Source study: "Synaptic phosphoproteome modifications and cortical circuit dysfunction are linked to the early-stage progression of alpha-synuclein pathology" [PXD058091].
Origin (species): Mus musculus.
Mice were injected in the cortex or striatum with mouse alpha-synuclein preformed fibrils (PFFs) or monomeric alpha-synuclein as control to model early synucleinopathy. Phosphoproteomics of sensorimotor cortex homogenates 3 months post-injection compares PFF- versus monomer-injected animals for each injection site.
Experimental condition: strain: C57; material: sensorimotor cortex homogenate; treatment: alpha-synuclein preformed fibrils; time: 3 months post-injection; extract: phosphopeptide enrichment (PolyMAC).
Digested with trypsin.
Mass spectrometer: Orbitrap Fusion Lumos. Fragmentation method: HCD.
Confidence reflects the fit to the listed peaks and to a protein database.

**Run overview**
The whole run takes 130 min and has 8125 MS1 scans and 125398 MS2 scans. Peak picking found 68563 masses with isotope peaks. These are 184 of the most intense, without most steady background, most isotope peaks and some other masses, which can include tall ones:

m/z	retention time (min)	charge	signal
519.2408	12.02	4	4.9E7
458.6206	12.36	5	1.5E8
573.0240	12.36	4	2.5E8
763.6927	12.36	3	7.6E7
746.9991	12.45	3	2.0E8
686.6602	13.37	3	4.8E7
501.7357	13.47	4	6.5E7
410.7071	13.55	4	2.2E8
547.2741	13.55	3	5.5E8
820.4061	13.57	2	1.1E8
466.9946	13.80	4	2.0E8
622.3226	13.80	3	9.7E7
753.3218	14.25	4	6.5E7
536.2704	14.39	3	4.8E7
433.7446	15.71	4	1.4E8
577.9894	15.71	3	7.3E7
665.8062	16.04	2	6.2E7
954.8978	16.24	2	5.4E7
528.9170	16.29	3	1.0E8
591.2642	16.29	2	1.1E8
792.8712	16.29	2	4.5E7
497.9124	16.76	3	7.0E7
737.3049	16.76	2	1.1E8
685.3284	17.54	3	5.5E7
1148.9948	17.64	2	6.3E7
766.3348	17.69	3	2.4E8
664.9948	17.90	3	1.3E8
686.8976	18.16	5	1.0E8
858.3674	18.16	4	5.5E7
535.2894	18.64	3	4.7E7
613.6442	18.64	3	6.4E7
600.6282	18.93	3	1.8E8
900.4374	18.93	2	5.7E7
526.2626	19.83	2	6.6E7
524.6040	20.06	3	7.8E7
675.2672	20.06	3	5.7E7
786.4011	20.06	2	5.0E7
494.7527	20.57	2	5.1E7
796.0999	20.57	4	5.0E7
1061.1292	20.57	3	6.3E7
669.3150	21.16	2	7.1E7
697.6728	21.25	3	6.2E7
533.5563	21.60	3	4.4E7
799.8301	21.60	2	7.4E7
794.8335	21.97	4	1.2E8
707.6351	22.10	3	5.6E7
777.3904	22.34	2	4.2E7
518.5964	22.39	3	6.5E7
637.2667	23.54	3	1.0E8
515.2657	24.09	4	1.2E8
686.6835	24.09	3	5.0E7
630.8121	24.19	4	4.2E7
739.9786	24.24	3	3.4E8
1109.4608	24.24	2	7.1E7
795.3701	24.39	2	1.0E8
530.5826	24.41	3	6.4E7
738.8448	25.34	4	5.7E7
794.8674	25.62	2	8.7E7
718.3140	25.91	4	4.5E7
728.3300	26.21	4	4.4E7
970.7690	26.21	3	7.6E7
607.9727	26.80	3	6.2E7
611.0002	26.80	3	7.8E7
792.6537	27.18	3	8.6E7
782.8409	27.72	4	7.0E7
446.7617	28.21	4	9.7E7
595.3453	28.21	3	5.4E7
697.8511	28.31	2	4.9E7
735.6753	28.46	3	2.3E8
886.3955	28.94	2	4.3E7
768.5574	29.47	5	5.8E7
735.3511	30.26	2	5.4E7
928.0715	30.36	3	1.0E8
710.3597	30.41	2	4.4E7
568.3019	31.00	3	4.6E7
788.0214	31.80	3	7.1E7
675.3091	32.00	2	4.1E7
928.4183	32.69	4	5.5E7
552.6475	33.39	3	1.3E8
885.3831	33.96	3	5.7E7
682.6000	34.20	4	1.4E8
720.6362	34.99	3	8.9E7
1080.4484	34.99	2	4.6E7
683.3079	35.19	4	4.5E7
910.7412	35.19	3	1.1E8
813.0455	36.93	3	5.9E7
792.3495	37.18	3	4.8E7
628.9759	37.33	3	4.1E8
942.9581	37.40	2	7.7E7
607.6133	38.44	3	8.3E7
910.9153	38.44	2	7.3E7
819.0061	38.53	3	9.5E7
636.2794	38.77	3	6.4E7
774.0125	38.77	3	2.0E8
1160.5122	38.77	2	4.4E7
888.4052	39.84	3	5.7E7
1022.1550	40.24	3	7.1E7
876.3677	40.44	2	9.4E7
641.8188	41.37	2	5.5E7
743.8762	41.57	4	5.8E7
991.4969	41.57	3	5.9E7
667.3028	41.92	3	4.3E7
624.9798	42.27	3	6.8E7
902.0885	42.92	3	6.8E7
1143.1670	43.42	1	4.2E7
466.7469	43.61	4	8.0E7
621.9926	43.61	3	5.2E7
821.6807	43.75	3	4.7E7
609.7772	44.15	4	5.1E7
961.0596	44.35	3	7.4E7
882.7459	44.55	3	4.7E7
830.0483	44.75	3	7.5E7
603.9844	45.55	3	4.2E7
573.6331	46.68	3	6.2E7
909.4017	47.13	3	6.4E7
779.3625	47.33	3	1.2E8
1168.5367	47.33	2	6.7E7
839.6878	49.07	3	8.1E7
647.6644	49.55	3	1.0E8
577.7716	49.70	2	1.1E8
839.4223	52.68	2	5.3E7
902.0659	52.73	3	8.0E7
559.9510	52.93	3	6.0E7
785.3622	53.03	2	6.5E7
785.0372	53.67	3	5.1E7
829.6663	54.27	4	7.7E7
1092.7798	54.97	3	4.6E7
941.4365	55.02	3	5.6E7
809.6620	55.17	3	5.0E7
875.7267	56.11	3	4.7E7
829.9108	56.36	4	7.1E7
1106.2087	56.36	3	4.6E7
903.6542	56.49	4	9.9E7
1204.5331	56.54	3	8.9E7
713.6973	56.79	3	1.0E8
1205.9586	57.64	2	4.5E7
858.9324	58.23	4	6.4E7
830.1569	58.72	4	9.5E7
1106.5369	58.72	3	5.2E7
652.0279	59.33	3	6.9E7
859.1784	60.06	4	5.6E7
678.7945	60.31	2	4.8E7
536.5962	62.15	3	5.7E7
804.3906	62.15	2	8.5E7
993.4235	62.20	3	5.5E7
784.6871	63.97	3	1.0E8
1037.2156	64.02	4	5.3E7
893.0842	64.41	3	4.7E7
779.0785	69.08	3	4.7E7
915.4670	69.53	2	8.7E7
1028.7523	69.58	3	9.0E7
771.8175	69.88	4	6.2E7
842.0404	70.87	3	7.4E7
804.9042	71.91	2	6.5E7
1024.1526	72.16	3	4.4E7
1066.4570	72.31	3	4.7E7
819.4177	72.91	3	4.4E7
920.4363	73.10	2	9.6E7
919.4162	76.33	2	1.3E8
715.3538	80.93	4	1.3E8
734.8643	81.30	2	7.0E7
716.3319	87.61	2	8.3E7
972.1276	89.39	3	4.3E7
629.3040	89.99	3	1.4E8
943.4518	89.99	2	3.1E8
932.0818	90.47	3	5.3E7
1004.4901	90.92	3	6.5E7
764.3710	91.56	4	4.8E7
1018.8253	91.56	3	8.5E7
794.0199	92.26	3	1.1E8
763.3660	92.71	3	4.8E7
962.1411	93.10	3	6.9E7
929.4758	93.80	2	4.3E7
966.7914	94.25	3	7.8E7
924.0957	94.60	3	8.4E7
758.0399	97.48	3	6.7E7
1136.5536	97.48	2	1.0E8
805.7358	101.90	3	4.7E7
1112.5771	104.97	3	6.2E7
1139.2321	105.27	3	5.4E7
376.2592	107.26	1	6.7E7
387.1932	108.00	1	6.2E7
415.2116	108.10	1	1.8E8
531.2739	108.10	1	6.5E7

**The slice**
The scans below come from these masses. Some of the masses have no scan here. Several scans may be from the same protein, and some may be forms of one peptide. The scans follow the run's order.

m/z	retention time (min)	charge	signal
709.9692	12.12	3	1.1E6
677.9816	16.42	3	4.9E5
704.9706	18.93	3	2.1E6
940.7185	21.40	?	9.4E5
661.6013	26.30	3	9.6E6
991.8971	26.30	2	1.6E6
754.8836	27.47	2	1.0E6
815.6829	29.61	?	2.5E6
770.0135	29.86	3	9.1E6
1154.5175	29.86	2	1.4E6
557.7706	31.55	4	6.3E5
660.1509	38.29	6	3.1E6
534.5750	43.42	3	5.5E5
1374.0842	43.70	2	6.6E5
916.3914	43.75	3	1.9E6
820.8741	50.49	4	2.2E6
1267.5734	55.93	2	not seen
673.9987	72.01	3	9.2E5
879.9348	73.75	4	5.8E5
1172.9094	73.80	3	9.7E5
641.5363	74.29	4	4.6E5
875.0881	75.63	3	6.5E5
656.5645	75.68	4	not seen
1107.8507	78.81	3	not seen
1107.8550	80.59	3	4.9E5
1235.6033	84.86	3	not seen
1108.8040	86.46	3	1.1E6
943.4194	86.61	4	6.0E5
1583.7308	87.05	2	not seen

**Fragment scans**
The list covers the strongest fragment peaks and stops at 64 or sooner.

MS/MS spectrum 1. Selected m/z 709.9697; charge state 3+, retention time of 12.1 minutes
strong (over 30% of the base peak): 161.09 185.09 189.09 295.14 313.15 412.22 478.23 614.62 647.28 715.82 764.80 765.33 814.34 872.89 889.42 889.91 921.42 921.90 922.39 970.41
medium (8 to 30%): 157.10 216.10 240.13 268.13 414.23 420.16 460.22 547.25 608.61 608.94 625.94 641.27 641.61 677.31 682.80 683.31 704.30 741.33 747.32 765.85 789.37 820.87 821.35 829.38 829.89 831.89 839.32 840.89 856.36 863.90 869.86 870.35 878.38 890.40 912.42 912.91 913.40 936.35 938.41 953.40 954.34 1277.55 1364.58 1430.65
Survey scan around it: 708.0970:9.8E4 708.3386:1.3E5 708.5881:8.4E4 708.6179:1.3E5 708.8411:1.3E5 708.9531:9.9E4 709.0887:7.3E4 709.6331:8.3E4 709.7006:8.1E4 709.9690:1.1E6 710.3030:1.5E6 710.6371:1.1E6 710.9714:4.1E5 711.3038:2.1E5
Peak identities: 647.28 is y17+++, 921.42 is y17-H3PO4++, 478.23 is y4, 313.15 is internal PSQ, 161.09 is a2, 295.14 is internal PSQ-H2O, 189.09 is b2, 872.89 is y16-H3PO4++, 970.41 is y17++, 715.82 is y13-H3PO4++, 764.80 is y13++, 412.22 is internal PSQV, 814.34 is y14++, 414.23 is y4-CH4SO, 878.38 is y15++, 938.41 is y17-CH4SO++, 829.38 is y15-H3PO4++, 741.33 is y7-H3PO4, 547.25 is y5-H3PO4, 869.86 is y15-NH3++, 460.22 is y4-H2O, 856.36 is y8-H3PO4, 839.32 is y7, 954.34 is y8, 677.31 is p-H3PO4+++, 420.16 is y7++, 268.13 is b3-H2O, 704.30 is p-NH3+++
Best hit: STPSQVTSEEKDGHS(ph)PM(ox)SK
Match confidence: 0.80
Lower-ranked matches: STPSQVTSEEKDGHSPM(ox)S(ph)K - 0.15
Protein: Microtubule-associated protein 1A (Map1a, Q9QYR6)

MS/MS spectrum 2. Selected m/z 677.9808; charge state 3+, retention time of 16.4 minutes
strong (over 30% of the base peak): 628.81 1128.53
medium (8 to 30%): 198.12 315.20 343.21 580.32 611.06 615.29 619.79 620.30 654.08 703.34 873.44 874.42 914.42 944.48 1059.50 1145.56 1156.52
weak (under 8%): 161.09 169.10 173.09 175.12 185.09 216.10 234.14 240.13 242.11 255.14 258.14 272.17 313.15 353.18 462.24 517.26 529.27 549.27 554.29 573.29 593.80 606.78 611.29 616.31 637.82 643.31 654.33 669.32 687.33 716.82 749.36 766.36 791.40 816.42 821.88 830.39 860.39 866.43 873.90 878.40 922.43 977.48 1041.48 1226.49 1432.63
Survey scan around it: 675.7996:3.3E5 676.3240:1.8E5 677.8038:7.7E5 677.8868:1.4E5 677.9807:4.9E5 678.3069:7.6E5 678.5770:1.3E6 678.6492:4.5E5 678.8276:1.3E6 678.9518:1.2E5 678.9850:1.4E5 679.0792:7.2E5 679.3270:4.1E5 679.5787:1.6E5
Peak identities: 615.29 is y17+++, 922.43 is y17++, 873.90 is y16++, 462.24 is y4, 830.39 is y15++, 716.82 is y13++, 766.36 is y14++, 549.27 is y5, 234.14 is y2, 821.88 is y15-NH3++, 1432.63 is y13, 258.14 is a3, 161.09 is a2
Best hit: STPSQVTSEEKDGHSPMSK
Match confidence: 0.90
Lower-ranked matches: n/a
Protein: Microtubule-associated protein 1A (Map1a, Q9QYR6)

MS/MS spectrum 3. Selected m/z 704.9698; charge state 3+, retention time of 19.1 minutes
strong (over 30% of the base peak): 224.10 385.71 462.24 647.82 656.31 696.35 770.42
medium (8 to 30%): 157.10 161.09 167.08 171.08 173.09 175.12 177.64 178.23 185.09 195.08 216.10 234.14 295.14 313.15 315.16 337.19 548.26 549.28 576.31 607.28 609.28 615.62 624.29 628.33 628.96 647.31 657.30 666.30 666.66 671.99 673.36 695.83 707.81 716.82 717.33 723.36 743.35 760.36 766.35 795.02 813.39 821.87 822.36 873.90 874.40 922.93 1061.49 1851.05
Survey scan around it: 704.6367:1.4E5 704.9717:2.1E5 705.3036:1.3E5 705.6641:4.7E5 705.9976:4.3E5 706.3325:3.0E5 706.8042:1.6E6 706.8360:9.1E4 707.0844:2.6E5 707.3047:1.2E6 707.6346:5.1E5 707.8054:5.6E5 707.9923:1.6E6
Peak identities: 462.24 is y4, 874.40 is y16++ M+1, 717.33 is y13++ M+1, 716.82 is y13++, 657.30 is y12-H2O++, 671.99 is p-H3PO4+++, 666.30 is y12++, 766.35 is y14++, 743.35 is y7, 873.90 is y16++, 821.87 is y15-NH3++, 707.81 is y13-H2O++, 295.14 is internal PSQ-H2O, 171.08 is b2-H3PO4, 313.15 is internal PSQ, 234.14 is y2, 315.16 is internal SQV
Best hit: ST(ph)PSQVTSEEKDGHSPMSK isolated at M+1
Match confidence: 0.55
Lower-ranked matches: S(ph)TPSQVTSEEKDGHSPMSK isolated at M+1 - 0.45
Protein: Microtubule-associated protein 1A (Map1a, Q9QYR6)

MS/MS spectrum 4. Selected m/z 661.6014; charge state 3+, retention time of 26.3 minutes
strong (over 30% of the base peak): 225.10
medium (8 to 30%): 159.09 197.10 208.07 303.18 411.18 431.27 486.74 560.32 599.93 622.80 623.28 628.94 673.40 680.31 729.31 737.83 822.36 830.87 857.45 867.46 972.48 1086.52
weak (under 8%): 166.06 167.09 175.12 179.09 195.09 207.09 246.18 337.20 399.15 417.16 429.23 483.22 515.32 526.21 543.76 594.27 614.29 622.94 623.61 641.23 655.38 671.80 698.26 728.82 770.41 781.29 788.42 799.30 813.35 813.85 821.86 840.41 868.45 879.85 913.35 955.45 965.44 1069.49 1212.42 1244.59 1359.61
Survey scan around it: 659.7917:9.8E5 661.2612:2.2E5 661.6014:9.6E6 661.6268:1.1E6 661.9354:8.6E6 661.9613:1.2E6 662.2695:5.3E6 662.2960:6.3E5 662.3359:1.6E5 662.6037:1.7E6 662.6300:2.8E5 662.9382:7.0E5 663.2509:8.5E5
Peak identities: 225.10 is b2, 830.87 is y15-H3PO4++, 628.94 is p-H3PO4+++, 303.18 is y3, 972.48 is y9-H3PO4, 431.27 is y4, 560.32 is y5, 411.18 is b3, 1086.52 is y10-H3PO4, 197.10 is a2, 673.40 is y6, 737.83 is y14-H3PO4++, 622.80 is y12-H3PO4++, 159.09 is imm. W, 680.31 is y13-H3PO4++, 486.74 is y9-H3PO4++, 857.45 is y8-H3PO4, 175.12 is y1, 429.23 is y8-H3PO4++, 543.76 is y10-H3PO4++, 641.23 is b5, 788.42 is y7, 781.29 is b7-H2O, 698.26 is b6, 337.20 is y6++, 207.09 is b2-H2O, 1212.42 is b11-H3PO4, 799.30 is b7, 526.21 is b4, 1244.59 is y12-H3PO4, 1359.61 is y13-H3PO4, 879.85 is y15++, 913.35 is b8
Best hit: SHWDDGTNDS(ph)DLEKGAR
Match confidence: 0.99
Lower-ranked matches: n/a
Protein: Microtubule-associated protein 1A (Map1a, Q9QYR6)

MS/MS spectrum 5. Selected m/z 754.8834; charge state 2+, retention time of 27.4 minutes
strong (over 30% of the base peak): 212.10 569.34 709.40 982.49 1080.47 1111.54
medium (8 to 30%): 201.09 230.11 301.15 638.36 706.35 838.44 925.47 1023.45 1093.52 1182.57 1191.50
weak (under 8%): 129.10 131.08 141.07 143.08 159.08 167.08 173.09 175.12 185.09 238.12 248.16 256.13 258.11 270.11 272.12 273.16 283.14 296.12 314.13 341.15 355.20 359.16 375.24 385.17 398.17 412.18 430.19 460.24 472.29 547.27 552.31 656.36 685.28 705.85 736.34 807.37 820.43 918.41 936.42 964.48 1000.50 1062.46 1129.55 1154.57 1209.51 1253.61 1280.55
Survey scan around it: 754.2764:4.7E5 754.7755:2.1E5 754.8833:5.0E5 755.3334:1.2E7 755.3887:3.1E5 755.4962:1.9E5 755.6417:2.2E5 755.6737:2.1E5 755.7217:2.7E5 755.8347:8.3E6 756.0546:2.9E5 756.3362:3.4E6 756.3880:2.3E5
Peak identities: 982.49 is y9-H2O, 638.36 is y6-H2O, 460.24 is y4, 1154.57 is y11, 1000.50 is y9, 248.16 is y2, 355.20 is b4, 1129.55 is b12-NH3, 129.10 is y1-H2O, 656.36 is y6
Best hit: VPSAPGQESPVPDTK
Match confidence: 0.60
Lower-ranked matches: ASPEGPPEAERRGR - 0.05; another sequence or form - 0.35
Protein: Microtubule-associated protein 1A (Map1a, Q9QYR6), if the peptide is right

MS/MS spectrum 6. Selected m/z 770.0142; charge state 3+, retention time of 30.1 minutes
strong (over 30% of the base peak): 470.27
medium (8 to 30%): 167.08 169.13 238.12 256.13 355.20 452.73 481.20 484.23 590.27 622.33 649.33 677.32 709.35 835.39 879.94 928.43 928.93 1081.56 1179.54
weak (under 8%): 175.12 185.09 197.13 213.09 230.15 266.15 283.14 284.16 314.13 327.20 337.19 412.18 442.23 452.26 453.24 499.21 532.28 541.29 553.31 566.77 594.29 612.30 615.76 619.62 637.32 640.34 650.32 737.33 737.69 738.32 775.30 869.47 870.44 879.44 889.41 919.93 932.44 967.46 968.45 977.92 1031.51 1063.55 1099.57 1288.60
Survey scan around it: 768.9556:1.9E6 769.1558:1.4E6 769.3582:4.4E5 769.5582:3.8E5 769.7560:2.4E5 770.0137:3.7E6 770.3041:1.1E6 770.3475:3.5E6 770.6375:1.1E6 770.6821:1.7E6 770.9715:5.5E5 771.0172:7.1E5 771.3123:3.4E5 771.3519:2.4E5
Peak identities: 470.27 is y4, 590.27 is y10++, 1179.54 is y10, 1081.56 is y10-H3PO4, 928.93 is y17-H3PO4++ M+1, 238.12 is internal PSA-H2O, 169.13 is a2, 928.43 is y17-H3PO4++, 835.39 is b9-H3PO4, 167.08 is internal PS-H2O, 484.23 is y8++, 355.20 is b4, 256.13 is internal PSA, 283.14 is internal PGQ, 967.46 is y8, 412.18 is internal PGQE, 738.32 is y6, 197.13 is b2, 175.12 is y1, 185.09 is internal PS, 640.34 is y6-H3PO4, 453.24 is y4-NH3, 284.16 is b3, 266.15 is b3-H2O, 213.09 is internal PD, 314.13 is internal PDT, 442.23 is internal PDTK, 337.19 is b4-H2O, 541.29 is y10-H3PO4++, 1031.51 is b11-H3PO4, 327.20 is a4, 230.15 is internal TK, 553.31 is y5-H3PO4, 932.44 is b10-H3PO4, 637.32 is b7, 452.26 is y4-H2O
Best hit: VPSAPGQES(ph)PVPDTKST(ph)PPTR
Match confidence: 0.85
Lower-ranked matches: VPSAPGQES(ph)PVPDTKS(ph)TPPTR - 0.15
Protein: Microtubule-associated protein 1A (Map1a, Q9QYR6)

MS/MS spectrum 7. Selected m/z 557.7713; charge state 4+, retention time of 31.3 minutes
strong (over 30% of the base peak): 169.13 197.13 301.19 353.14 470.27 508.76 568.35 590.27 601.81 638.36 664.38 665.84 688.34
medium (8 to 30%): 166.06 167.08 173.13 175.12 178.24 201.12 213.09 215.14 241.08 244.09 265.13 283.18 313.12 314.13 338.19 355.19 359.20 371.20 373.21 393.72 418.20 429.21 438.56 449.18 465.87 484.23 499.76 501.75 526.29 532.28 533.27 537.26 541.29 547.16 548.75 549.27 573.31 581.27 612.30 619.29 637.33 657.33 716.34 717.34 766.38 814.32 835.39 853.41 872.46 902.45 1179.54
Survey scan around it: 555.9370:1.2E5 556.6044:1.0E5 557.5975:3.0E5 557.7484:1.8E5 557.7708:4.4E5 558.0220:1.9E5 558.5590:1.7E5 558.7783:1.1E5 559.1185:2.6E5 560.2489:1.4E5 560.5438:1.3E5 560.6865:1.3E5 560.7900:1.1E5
Against scan 6, this peptide measures about 79.96 Da lighter. The peaks in common include that scan's b2, b4, b7, y1, y4, y8++, y10 and y10++.
Peak identities: 590.27 is y10++, 470.27 is y4, 197.13 is b2, 169.13 is a2, 688.34 is y12++, 637.33 is b7, 766.38 is b8, 484.23 is y8++, 175.12 is y1, 835.39 is b9-H2O, 853.41 is b9, 1179.54 is y10, 355.19 is b4, 533.27 is p-H3PO4++++, 314.13 is internal ESP, 541.29 is y10-H3PO4++, 581.27 is y10-H2O++
Best hit: VPSAPGQESPVPDTKST(ph)PPTR
Match confidence: 0.60
Lower-ranked matches: VPSAPGQESPVPDTKS(ph)TPPTR - 0.25; VPSAPGQESPVPDT(ph)KSTPPTR - 0.10
Protein: Microtubule-associated protein 1A (Map1a, Q9QYR6)

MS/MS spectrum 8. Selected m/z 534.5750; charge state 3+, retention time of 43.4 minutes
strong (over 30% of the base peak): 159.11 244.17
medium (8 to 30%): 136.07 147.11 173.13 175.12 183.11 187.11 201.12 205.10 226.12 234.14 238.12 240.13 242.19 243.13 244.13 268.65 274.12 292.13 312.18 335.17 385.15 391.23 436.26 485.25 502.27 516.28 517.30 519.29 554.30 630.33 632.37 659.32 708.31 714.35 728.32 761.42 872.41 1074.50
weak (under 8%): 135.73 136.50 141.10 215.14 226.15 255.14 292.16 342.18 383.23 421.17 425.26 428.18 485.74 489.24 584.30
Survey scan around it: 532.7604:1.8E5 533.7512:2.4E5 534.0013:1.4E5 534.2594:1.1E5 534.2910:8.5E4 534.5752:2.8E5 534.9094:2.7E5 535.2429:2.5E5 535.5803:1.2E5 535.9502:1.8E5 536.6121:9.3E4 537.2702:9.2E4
Peak identities: 159.11 is a2, 244.17 is y2, 1074.50 is y9-H3PO4, 391.23 is y3, 728.32 is b12++, 244.13 is internal DK, 659.32 is y11-H3PO4++, 632.37 is y5, 147.11 is y1, 708.31 is y11++, 502.27 is y4-NH3, 187.11 is b2, 761.42 is y6, 243.13 is internal EL, 519.29 is y4, 226.15 is y2-H2O
Best hit: SVDKS(ph)DEELQFPK
Match confidence: 0.99
Lower-ranked matches: n/a
Protein: Protein spire homolog 1 (Spire1, Q52KF3)

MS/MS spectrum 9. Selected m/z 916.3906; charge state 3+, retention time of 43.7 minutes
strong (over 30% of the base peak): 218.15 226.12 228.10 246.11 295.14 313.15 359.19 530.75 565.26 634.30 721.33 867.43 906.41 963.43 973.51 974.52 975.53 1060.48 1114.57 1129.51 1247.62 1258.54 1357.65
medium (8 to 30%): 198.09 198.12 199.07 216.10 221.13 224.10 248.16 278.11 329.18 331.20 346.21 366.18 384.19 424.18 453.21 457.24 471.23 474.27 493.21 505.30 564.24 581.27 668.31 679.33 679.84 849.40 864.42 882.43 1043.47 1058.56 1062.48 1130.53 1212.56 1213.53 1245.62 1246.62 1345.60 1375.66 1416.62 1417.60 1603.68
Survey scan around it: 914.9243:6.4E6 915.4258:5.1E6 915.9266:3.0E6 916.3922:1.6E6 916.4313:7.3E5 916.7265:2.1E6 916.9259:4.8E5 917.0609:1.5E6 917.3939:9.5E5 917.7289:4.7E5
Peak identities: 1060.48 is y10, 228.10 is internal SAS-H2O, 721.33 is y6, 963.43 is y9, 906.41 is y8, 246.11 is internal SAS, 226.12 is internal PQ, 313.15 is b3, 359.19 is internal SASL, 295.14 is b3-H2O, 218.15 is y2, 1258.54 is y12-H3PO4, 530.75 is y10++, 565.26 is y11-H3PO4++, 1129.51 is y11-H3PO4, 634.30 is y5, 1416.62 is y14-H3PO4, 216.10 is b2, 1043.47 is y10-NH3, 329.18 is y3-NH3, 346.21 is y3, 457.24 is y4-NH3, 474.27 is y4, 581.27 is b6-H2O, 882.43 is b9-H2O, 424.18 is b4-NH3, 384.19 is internal PQSA, 668.31 is b7-H2O, 199.07 is b2-NH3, 198.09 is b2-H2O, 198.12 is internal PQ-CO
Best hit: QSPQSASLTFGEGTES(ph)PGGQSC(cam)QQAK
Match confidence: 0.95
Lower-ranked matches: n/a
Protein: FERM, ARHGEF and pleckstrin domain-containing protein 1 (Farp1, F8VPU2)

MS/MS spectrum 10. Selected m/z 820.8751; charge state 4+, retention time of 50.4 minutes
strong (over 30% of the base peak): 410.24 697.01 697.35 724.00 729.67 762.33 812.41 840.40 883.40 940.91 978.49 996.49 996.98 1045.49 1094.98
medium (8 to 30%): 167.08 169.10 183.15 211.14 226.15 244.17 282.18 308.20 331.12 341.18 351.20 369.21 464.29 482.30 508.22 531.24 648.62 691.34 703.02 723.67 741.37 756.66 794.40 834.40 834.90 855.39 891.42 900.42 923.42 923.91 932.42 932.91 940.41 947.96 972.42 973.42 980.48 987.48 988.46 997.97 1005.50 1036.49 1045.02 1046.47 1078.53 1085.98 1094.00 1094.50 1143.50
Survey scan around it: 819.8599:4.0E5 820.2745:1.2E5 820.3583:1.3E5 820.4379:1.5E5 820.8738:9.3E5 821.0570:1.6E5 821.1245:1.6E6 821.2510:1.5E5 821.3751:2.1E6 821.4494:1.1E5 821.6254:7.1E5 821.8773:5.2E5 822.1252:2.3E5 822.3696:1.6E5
Peak identities: 996.49 is b10, 812.41 is b8, 1045.49 is y19-H3PO4++, 978.49 is b10-H2O, 762.33 is y20+++, 940.91 is y17-H3PO4++ M+1, 410.24 is y4-H3PO4, 883.40 is y16-H3PO4++, 1094.50 is y20-H3PO4++ M+1, 891.42 is b25+++, 940.41 is y17-H3PO4++, 244.17 is y2, 1036.49 is y8, 482.30 is b5, 169.10 is b2, 331.12 is internal SQD, 226.15 is y2-H2O, 464.29 is b5-H2O, 1094.00 is y20-H3PO4++, 351.20 is b4-H2O, 508.22 is y4, 794.40 is b8-H2O, 369.21 is b4, 308.20 is internal PPL, 282.18 is b3
Best hit: APISLSQDPSPPLNGS(ph)TTSC(cam)GPDRRTPS(ph)PK
Match confidence: 0.25
Lower-ranked matches: APISLSQDPSPPLNGSTTS(ph)C(cam)GPDRRTPS(ph)PK - 0.20; APISLSQDPSPPLNGST(ph)TSC(cam)GPDRRTPS(ph)PK - 0.15; APISLSQDPSPPLNGSTT(ph)SC(cam)GPDRRTPS(ph)PK - 0.15; another sequence or form - 0.25
Protein: Microtubule-associated protein 1A (Map1a, Q9QYR6), if the peptide is right

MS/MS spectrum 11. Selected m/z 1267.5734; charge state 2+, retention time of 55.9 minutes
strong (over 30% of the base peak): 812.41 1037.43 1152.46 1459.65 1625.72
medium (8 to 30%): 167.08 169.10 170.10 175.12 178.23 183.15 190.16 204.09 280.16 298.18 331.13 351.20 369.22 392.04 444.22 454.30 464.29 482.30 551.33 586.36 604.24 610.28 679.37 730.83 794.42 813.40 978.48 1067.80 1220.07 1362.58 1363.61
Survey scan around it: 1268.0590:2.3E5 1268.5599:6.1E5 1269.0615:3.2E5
Peak identities: 1037.43 is y10, 812.41 is b8, 351.20 is b4-H2O, 175.12 is y1, 444.22 is y4, 369.22 is b4, 482.30 is b5, 978.48 is b10-H3PO4, 454.30 is a5, 280.16 is internal PIS-H2O, 464.29 is b5-H2O, 331.13 is internal SQD, 169.10 is b2, 604.24 is y5, 679.37 is b7-H2O, 298.18 is internal PIS
Best hit: APISLSQDPS(ph)PPLNGSTTSC(cam)GPDR
Match confidence: 0.80
Lower-ranked matches: another sequence or form - 0.20
Protein: Microtubule-associated protein 1A (Map1a, Q9QYR6), if the peptide is right

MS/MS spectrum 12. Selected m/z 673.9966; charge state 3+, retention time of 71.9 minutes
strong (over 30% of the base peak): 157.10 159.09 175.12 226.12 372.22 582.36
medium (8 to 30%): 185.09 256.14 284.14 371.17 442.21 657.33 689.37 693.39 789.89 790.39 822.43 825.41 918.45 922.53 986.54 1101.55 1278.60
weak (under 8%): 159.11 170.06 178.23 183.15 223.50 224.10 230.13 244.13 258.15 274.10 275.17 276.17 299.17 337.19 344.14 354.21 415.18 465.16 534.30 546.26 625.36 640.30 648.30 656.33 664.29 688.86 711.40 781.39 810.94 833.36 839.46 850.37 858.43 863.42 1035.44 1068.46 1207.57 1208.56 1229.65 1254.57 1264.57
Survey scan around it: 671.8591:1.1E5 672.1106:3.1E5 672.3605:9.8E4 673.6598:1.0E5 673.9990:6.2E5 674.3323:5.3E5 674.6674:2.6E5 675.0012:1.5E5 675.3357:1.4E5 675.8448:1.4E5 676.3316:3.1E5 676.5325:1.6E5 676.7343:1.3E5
Peak identities: 372.22 is y3, 159.09 is imm. W, 157.10 is a2, 582.36 is y5, 226.12 is internal PQ, 1101.55 is y9, 185.09 is b2, 918.45 is y15++, 825.41 is y14++, 371.17 is b3, 790.39 is y13++ M+1, 442.21 is b4, 284.14 is internal PW, 789.89 is y13++, 256.14 is internal PW-CO, 693.39 is y6-H2O, 822.43 is y7-NH3, 986.54 is y8, 688.86 is y11++, 711.40 is y6, 275.17 is y2, 258.15 is y2-NH3, 1229.65 is y10, 839.46 is y7, 354.21 is y3-H2O, 276.17 is internal FK, 244.13 is internal KD
Best hit: SPWASDFKDFQEPLPQK
Match confidence: 0.99
Lower-ranked matches: n/a
Protein: Microtubule-associated protein 1A (Map1a, Q9QYR6)

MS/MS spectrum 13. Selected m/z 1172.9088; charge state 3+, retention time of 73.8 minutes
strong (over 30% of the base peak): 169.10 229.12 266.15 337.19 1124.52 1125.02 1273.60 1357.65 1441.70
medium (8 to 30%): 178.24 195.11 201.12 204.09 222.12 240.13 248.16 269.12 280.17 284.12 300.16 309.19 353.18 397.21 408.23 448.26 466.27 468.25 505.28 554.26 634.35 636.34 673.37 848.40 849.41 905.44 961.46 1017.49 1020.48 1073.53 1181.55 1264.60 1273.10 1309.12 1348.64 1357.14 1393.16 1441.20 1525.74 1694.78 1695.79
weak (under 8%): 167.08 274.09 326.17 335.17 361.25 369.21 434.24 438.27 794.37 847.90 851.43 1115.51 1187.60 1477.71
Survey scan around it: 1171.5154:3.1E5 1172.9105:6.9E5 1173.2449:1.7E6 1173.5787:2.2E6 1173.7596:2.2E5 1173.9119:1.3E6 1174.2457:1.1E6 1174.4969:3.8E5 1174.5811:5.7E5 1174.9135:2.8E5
Peak identities: 337.19 is internal APAP, 1125.02 is y21++ M+1, 1273.60 is y24++ M+1, 266.15 is internal PAP, 1124.52 is y21++, 229.12 is b2, 1695.79 is y15 M+1, 201.12 is a2, 1273.10 is y24++, 1694.78 is y15, 240.13 is internal APA, 505.28 is internal PAPAPA, 397.21 is b4, 300.16 is b3, 466.27 is internal PAPSL, 1357.14 is y26++, 1264.60 is y24-NH3++, 353.18 is internal PAPS, 1441.20 is y28++, 636.34 is b7, 468.25 is b5, 848.40 is y15++ M+1, 248.16 is y2, 1348.64 is y26-NH3++, 269.12 is internal PGN, 1020.48 is y9, 554.26 is internal PGNLGD, 434.24 is internal PAPAP, 1115.51 is y21-H2O++, 794.37 is y7, 847.90 is y15++, 361.25 is y3, 369.21 is a4
Best hit: DLAPAPAPAPAPSLPGNLGDGTLSC(cam)RPEC(cam)SGELTK
Match confidence: 0.90
Lower-ranked matches: n/a
Protein: Microtubule-associated protein 1A (Map1a, Q9QYR6)

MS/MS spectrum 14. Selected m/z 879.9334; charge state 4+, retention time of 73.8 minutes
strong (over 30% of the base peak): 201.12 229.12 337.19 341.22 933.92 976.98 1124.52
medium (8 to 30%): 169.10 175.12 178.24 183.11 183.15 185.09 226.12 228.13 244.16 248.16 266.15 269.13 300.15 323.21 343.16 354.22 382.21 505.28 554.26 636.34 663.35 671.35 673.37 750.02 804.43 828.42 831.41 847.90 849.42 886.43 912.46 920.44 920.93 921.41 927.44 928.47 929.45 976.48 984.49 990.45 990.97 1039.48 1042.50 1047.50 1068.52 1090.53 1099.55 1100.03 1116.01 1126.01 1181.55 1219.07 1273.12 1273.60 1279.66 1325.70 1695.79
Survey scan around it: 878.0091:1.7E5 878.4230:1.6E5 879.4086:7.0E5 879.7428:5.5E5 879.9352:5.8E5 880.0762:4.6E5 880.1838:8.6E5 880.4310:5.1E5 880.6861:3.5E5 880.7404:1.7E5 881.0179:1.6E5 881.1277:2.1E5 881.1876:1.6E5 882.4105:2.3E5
Same neutral mass as scan 13, at another charge and at about the same time. The peaks in common include that scan's b2, b3, b7, y2, y15++, y21++ and y24++.
Peak identities: 1124.52 is y21++, 229.12 is b2, 201.12 is a2, 337.19 is internal APAP, 933.92 is y17++, 505.28 is internal PAPAPA, 847.90 is y15++, 269.13 is internal PGN, 750.02 is y21+++, 1116.01 is y21-NH3++, 554.26 is internal PGNLGD, 1273.12 is y24++, 300.15 is b3, 343.16 is internal LGDG, 266.15 is internal PAP, 636.34 is b7, 1047.50 is y19++, 382.21 is internal LPGN, 990.45 is y18++, 248.16 is y2, 804.43 is b9
Best hit: DLAPAPAPAPAPSLPGNLGDGTLSC(cam)RPEC(cam)SGELTK
Match confidence: 0.90
Lower-ranked matches: n/a
Protein: Microtubule-associated protein 1A (Map1a, Q9QYR6)

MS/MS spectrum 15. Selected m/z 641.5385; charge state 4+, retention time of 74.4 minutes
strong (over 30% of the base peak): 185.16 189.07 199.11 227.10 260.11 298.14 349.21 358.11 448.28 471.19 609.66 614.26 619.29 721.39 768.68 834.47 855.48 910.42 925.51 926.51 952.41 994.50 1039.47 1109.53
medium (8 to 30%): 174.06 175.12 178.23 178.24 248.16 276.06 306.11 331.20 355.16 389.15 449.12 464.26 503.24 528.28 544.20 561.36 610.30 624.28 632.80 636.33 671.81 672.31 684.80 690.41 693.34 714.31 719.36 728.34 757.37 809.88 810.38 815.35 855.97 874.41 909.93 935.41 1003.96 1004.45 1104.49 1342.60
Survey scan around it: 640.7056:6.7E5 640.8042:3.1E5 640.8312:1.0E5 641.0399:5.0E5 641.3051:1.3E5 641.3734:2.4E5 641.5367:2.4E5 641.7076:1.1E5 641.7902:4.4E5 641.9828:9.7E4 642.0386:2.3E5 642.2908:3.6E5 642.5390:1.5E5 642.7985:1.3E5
Peak identities: 189.07 is b2, 260.11 is b3, 1039.47 is y19++, 768.68 is y21+++, 298.14 is internal APE, 614.26 is b7, 952.41 is y9, 728.34 is y13++, 810.38 is y14++ M+1, 809.88 is y14++, 1342.60 is y12, 671.81 is y12++, 874.41 is y15++, 355.16 is internal GAPE, 909.93 is y16++, 544.20 is y5, 1003.96 is y18++, 815.35 is y8, 719.36 is y13-H2O++, 714.31 is y7
Best hit: MGAPEAGMAEYLFDKHTLGHGDES
Match confidence: 0.99
Lower-ranked matches: n/a
Protein: Ferritin heavy chain (Fth1, P09528)

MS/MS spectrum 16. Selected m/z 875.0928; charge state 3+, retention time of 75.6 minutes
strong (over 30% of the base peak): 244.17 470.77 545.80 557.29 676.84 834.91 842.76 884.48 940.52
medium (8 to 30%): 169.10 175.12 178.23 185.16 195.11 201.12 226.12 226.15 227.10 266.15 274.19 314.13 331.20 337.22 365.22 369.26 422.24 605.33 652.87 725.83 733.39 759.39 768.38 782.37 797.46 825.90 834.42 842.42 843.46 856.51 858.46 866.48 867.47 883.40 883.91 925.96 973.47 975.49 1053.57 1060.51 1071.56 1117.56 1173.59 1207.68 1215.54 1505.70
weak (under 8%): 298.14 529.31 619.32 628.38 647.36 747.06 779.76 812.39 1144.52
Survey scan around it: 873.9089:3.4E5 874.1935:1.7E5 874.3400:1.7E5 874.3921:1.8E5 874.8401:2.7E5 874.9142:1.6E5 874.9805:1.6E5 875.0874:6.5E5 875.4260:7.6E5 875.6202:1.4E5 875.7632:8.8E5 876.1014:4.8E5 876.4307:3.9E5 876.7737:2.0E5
Peak identities: 557.29 is y5, 676.84 is b12-H3PO4++, 244.17 is y2, 842.76 is p-H3PO4+++ M+1, 834.91 is b15-H3PO4++ M+1, 545.80 is b10-H3PO4++, 725.83 is b12++, 331.20 is y3, 834.42 is b15-H3PO4++, 1060.51 is y10, 759.39 is y7, 314.13 is internal PES, 842.42 is p-H3PO4+++, 883.91 is b15++ M+1, 369.26 is b3, 1173.59 is y11, 797.46 is b7, 185.16 is a2, 226.15 is y2-H2O, 867.47 is b8-NH3, 782.37 is b13++, 858.46 is y8, 883.40 is b15++, 866.48 is b8-H2O, 733.39 is b13-H3PO4++, 619.32 is b11-H3PO4++
Best hit: LVRPLSMSHS(ph)FDLSDVTTPESPK
Match confidence: 0.45
Lower-ranked matches: LVRPLSMS(ph)HSFDLSDVTTPESPK - 0.40; another sequence or form - 0.15
Protein: Protein spire homolog 1 (Spire1, Q52KF3)

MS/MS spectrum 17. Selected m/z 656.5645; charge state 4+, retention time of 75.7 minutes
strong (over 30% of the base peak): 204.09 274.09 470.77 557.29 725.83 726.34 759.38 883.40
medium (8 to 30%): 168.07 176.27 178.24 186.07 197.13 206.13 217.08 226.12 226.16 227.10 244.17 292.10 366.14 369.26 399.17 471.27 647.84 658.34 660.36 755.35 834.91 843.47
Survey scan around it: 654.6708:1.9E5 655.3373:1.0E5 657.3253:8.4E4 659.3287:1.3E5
Peak identities: 883.40 is b15++, 557.29 is y5, 726.34 is b12++ M+1, 725.83 is b12++, 759.38 is y7, 658.34 is y6, 244.17 is y2, 369.26 is b3
Best hit: LVRPLS(ph)MSHSFDLSDVTTPESPK
Match confidence: 0.35
Lower-ranked matches: LVRPLSMSHS(ph)FDLSDVTTPESPK - 0.25; LVRPLSMS(ph)HSFDLSDVTTPESPK - 0.25
Protein: Protein spire homolog 1 (Spire1, Q52KF3)

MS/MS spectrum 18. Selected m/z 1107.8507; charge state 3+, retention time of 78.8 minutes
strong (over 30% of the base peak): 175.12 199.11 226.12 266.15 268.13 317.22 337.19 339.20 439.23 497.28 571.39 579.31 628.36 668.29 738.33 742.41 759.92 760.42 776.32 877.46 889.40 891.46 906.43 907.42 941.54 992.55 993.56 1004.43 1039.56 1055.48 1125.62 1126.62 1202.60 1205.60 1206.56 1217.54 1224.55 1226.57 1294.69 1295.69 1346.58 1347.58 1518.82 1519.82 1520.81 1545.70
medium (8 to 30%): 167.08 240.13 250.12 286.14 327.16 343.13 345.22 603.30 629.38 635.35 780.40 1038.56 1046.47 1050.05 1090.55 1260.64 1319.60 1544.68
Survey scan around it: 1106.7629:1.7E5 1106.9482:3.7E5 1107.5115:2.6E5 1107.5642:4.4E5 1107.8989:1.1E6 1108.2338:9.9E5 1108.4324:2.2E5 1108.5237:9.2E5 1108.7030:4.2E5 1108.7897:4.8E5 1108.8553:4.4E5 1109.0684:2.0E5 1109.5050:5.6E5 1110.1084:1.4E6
Peak identities: 941.54 is y9, 1347.58 is b13 M+1, 1346.58 is b13, 776.32 is b7, 1004.43 is b9, 1295.69 is y13-H3PO4, 571.39 is y5, 1205.60 is y11, 889.40 is b8, 1217.54 is b12, 1545.70 is b15 M+1, 175.12 is y1, 603.30 is y11++, 286.14 is internal IN(deam)G, 1544.68 is b15, 345.22 is y3
Best hit: RDTSSNDIN(deam)GGVEPTPSTVSTPS(ph)PSADLLGLR
Match confidence: 0.90
Lower-ranked matches: n/a
Protein: AP-2 complex subunit alpha-1 (Ap2a1, P17426)

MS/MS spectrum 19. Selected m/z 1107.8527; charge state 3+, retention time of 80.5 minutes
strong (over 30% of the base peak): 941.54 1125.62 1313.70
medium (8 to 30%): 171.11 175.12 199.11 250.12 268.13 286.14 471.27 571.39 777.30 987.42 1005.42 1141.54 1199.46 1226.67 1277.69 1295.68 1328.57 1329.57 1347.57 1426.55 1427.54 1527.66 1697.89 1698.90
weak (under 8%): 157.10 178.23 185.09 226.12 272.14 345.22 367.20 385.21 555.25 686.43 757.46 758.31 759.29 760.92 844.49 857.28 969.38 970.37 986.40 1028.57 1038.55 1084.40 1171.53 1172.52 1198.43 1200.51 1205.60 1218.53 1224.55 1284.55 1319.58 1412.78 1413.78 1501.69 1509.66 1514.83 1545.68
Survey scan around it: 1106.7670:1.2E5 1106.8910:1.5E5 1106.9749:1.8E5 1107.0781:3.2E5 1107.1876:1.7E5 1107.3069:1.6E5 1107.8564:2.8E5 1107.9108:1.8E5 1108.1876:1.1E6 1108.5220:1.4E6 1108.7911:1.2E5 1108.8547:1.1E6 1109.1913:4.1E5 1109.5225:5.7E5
The same precursor as scan 18, but 2 min later. A modification may sit on another residue here, which would move the fragments between the two sites. Recurring here: scan 18's y1, y3, y5 and y9.
Peak identities: 1125.62 is y11, 1313.70 is y13, 941.54 is y9, 571.39 is y5, 1329.57 is b13-H3PO4 M+1, 1226.67 is y12, 1328.57 is b13-H3PO4, 1698.90 is y17 M+1, 1426.55 is b13, 286.14 is internal IN(deam)G, 1295.68 is y13-H2O, 175.12 is y1, 471.27 is y9++, 171.11 is internal LG, 1697.89 is y17, 199.11 is internal PT, 1028.57 is y10, 345.22 is y3, 185.09 is internal PS, 1413.78 is y14 M+1, 385.21 is internal PSTV, 844.49 is y8, 1412.78 is y14, 157.10 is internal GV, 1084.40 is b9, 1198.43 is b11, 986.40 is b9-H3PO4, 272.14 is b2, 686.43 is y6, 969.38 is b8, 758.31 is b7-H3PO4, 757.46 is y7
Best hit: RDT(ph)SSNDIN(deam)GGVEPTPSTVSTPSPSADLLGLR
Match confidence: 0.70
Lower-ranked matches: RDT(ph)SSN(deam)DINGGVEPTPSTVSTPSPSADLLGLR - 0.20
Protein: AP-2 complex subunit alpha-1 (Ap2a1, P17426)

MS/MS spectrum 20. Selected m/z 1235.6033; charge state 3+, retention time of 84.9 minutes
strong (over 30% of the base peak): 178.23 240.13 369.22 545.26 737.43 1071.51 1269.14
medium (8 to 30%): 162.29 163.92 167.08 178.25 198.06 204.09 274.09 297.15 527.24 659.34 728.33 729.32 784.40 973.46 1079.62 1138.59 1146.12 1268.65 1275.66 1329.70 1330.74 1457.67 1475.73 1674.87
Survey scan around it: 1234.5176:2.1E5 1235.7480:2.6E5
Peak identities: 369.22 is y3, 545.26 is b5, 737.43 is y7, 1329.70 is y13, 1268.65 is y24++, 1674.87 is y16, 1079.62 is y11, 527.24 is b5-H2O
Best hit: SAEKELSSAVS(ph)PPNLHSDTPTFSYASLAGPTIPPR
Match confidence: 0.40
Lower-ranked matches: SAEKELSS(ph)AVSPPNLHSDTPTFSYASLAGPTIPPR - 0.10; SAEKELS(ph)SAVSPPNLHSDTPTFSYASLAGPTIPPR - 0.05; another sequence or form - 0.45
Protein: Microtubule-associated protein 1A (Map1a, Q9QYR6), if the peptide is right

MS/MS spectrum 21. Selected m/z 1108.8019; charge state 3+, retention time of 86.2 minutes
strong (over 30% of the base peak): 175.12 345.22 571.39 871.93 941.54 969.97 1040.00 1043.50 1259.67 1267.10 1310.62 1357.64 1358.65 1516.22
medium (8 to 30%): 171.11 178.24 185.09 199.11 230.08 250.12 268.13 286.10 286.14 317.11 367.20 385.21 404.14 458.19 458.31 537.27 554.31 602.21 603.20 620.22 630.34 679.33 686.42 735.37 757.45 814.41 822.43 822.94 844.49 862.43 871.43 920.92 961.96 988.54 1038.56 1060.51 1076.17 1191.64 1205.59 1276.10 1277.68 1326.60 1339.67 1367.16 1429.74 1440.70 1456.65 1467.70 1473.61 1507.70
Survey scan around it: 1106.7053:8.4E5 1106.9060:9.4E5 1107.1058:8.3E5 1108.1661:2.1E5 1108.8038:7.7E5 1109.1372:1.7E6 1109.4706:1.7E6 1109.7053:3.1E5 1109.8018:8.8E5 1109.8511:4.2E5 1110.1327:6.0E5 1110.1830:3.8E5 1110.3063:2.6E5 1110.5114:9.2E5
Peak identities: 941.54 is y9, 175.12 is y1, 345.22 is y3, 571.39 is y5, 686.42 is y6, 1205.59 is y11, 268.13 is internal GVE-H2O, 620.22 is b6, 404.14 is internal SSND, 458.31 is y4, 920.92 is y17-NH3++, 757.45 is y7, 286.10 is b3-H2O, 602.21 is b6-H2O, 317.11 is internal SND, 286.14 is internal GVE, 603.20 is b6-NH3, 385.21 is internal PSTV, 844.49 is y8, 554.31 is y11-H3PO4++
Best hit: DTSSNDINGGVEPT(ph)PSTVS(ph)TPS(ph)PSADLLGLR
Match confidence: 0.20
Lower-ranked matches: DTSSNDINGGVEPTPSTVS(ph)T(ph)PS(ph)PSADLLGLR - 0.15; DTSSNDINGGVEPT(ph)PSTVST(ph)PS(ph)PSADLLGLR - 0.15; DTSSNDINGGVEPTPST(ph)VST(ph)PS(ph)PSADLLGLR - 0.05; another sequence or form - 0.45
Protein: AP-2 complex subunit alpha-1 (Ap2a1, P17426), if the peptide is right

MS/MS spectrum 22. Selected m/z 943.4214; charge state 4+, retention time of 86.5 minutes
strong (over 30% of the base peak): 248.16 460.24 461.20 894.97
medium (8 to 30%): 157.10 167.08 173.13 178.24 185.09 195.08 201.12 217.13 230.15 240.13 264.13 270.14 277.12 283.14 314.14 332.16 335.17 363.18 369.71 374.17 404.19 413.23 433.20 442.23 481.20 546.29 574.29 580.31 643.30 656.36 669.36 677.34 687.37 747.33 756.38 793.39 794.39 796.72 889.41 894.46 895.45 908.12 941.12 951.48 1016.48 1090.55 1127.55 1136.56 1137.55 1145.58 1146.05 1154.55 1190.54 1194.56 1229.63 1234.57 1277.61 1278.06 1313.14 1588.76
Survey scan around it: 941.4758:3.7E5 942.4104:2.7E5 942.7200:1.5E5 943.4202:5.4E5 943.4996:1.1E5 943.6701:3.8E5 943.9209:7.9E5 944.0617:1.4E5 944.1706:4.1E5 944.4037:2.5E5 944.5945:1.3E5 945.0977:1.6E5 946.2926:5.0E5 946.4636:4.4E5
Peak identities: 460.24 is y4, 248.16 is y2, 461.20 is b4, 574.29 is b5, 167.08 is b2-H2O, 185.09 is b2, 656.36 is y6, 1194.56 is y22++, 1154.55 is y11, 157.10 is a2, 442.23 is y4-H2O, 1137.55 is y11-NH3, 756.38 is b7-H3PO4, 374.17 is internal PFE, 332.16 is b3, 277.12 is internal FE, 1234.57 is y23-NH3++, 1277.61 is y24-H3PO4++, 1145.58 is y22-H3PO4++, 669.36 is b6-H2O, 1136.56 is y11-H2O, 433.20 is a4, 687.37 is b6, 283.14 is internal PGQ, 230.15 is y2-H2O, 363.18 is y3
Best hit: SPFEIIS(ph)PPAS(ph)PPEMT(ph)GQRVPSAPGQESPVPDTK
Match confidence: 0.30
Lower-ranked matches: SPFEIIS(ph)PPAS(ph)PPEMTGQRVPSAPGQES(ph)PVPDTK - 0.25; SPFEIIS(ph)PPAS(ph)PPEMTGQRVPS(ph)APGQESPVPDTK - 0.20; another sequence or form - 0.25
Protein: Microtubule-associated protein 1A (Map1a, Q9QYR6), if the peptide is right

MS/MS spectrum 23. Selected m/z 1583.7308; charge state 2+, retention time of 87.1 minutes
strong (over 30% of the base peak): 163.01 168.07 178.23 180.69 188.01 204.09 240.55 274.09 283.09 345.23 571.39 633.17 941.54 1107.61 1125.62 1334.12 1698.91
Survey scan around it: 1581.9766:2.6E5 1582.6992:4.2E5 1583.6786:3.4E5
Peak identities: 1125.62 is y11, 941.54 is y9, 571.39 is y5, 1107.61 is y11-H2O, 345.23 is y3
Best hit: DTSSNDINGGVEPTPSTVST(ph)PSPSADLLGLR isolated at M+2
Match confidence: 0.20
Lower-ranked matches: DTSSNDINGGVEPTPSTVS(ph)TPSPSADLLGLR isolated at M+2 - 0.15; DT(ph)SSNDIN(deam)GGVEPTPSTVSTPSPSADLLGLR isolated at M+1 - 0.05; another sequence or form - 0.60
Protein: AP-2 complex subunit alpha-1 (Ap2a1, P17426), if the peptide is right

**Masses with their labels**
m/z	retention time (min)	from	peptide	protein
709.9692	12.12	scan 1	STPSQVTSEEKDGHS(ph)PM(ox)SK (site uncertain)	Map1a
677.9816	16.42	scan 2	STPSQVTSEEKDGHSPMSK	Map1a
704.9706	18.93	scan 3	ST(ph)PSQVTSEEKDGHSPMSK isolated at M+1 (site uncertain)	Map1a
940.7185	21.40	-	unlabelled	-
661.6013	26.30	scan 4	SHWDDGTNDS(ph)DLEKGAR	Map1a
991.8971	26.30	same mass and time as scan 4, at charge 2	SHWDDGTNDS(ph)DLEKGAR	Map1a
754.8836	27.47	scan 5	VPSAPGQESPVPDTK (uncertain)	Map1a, if the peptide is right
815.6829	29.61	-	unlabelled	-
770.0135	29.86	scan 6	VPSAPGQES(ph)PVPDTKST(ph)PPTR (site uncertain)	Map1a
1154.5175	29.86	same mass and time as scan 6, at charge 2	VPSAPGQES(ph)PVPDTKST(ph)PPTR (site uncertain)	Map1a
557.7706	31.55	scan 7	VPSAPGQESPVPDTKST(ph)PPTR (site uncertain)	Map1a
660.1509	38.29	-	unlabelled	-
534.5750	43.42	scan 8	SVDKS(ph)DEELQFPK	Spire1
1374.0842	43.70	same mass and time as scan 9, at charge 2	QSPQSASLTFGEGTES(ph)PGGQSC(cam)QQAK	Farp1
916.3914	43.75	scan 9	QSPQSASLTFGEGTES(ph)PGGQSC(cam)QQAK	Farp1
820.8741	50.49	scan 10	APISLSQDPSPPLNGS(ph)TTSC(cam)GPDRRTPS(ph)PK (only a guess)	Map1a, if the peptide is right
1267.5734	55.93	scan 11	APISLSQDPS(ph)PPLNGSTTSC(cam)GPDR (uncertain)	Map1a, if the peptide is right
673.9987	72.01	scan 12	SPWASDFKDFQEPLPQK	Map1a
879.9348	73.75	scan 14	DLAPAPAPAPAPSLPGNLGDGTLSC(cam)RPEC(cam)SGELTK	Map1a
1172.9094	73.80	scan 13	DLAPAPAPAPAPSLPGNLGDGTLSC(cam)RPEC(cam)SGELTK	Map1a
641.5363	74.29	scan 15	MGAPEAGMAEYLFDKHTLGHGDES	Fth1
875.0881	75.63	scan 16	LVRPLSMSHS(ph)FDLSDVTTPESPK (site uncertain)	Spire1
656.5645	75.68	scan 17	LVRPLS(ph)MSHSFDLSDVTTPESPK (site uncertain)	Spire1
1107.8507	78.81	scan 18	RDTSSNDIN(deam)GGVEPTPSTVSTPS(ph)PSADLLGLR	Ap2a1
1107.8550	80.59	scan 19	RDT(ph)SSNDIN(deam)GGVEPTPSTVSTPSPSADLLGLR (uncertain)	Ap2a1
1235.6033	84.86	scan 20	SAEKELSSAVS(ph)PPNLHSDTPTFSYASLAGPTIPPR (only a guess)	Map1a, if the peptide is right
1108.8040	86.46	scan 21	DTSSNDINGGVEPT(ph)PSTVS(ph)TPS(ph)PSADLLGLR (only a guess)	Ap2a1, if the peptide is right
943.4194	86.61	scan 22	SPFEIIS(ph)PPAS(ph)PPEMT(ph)GQRVPSAPGQESPVPDTK (only a guess)	Map1a, if the peptide is right
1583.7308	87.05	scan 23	DTSSNDINGGVEPTPSTVST(ph)PSPSADLLGLR isolated at M+2 (only a guess)	Ap2a1, if the peptide is right

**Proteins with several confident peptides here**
- Scans 1, 2, 3, 4, 6, 7, 12, 13 and 14: 5 peptides of Microtubule-associated protein 1A (Map1a, Q9QYR6). These scans cover residues 1720-1736, 1781-1801, 2073-2089, 2289-2323 and 2623-2641 of its 2776 residues. Scans 5, 10, 11, 20 and 22 may belong here too.
- Scans 8, 16 and 17: 2 peptides of Protein spire homolog 1 (Spire1, Q52KF3). These scans cover residues 238-260 and 520-532 of its 598 residues.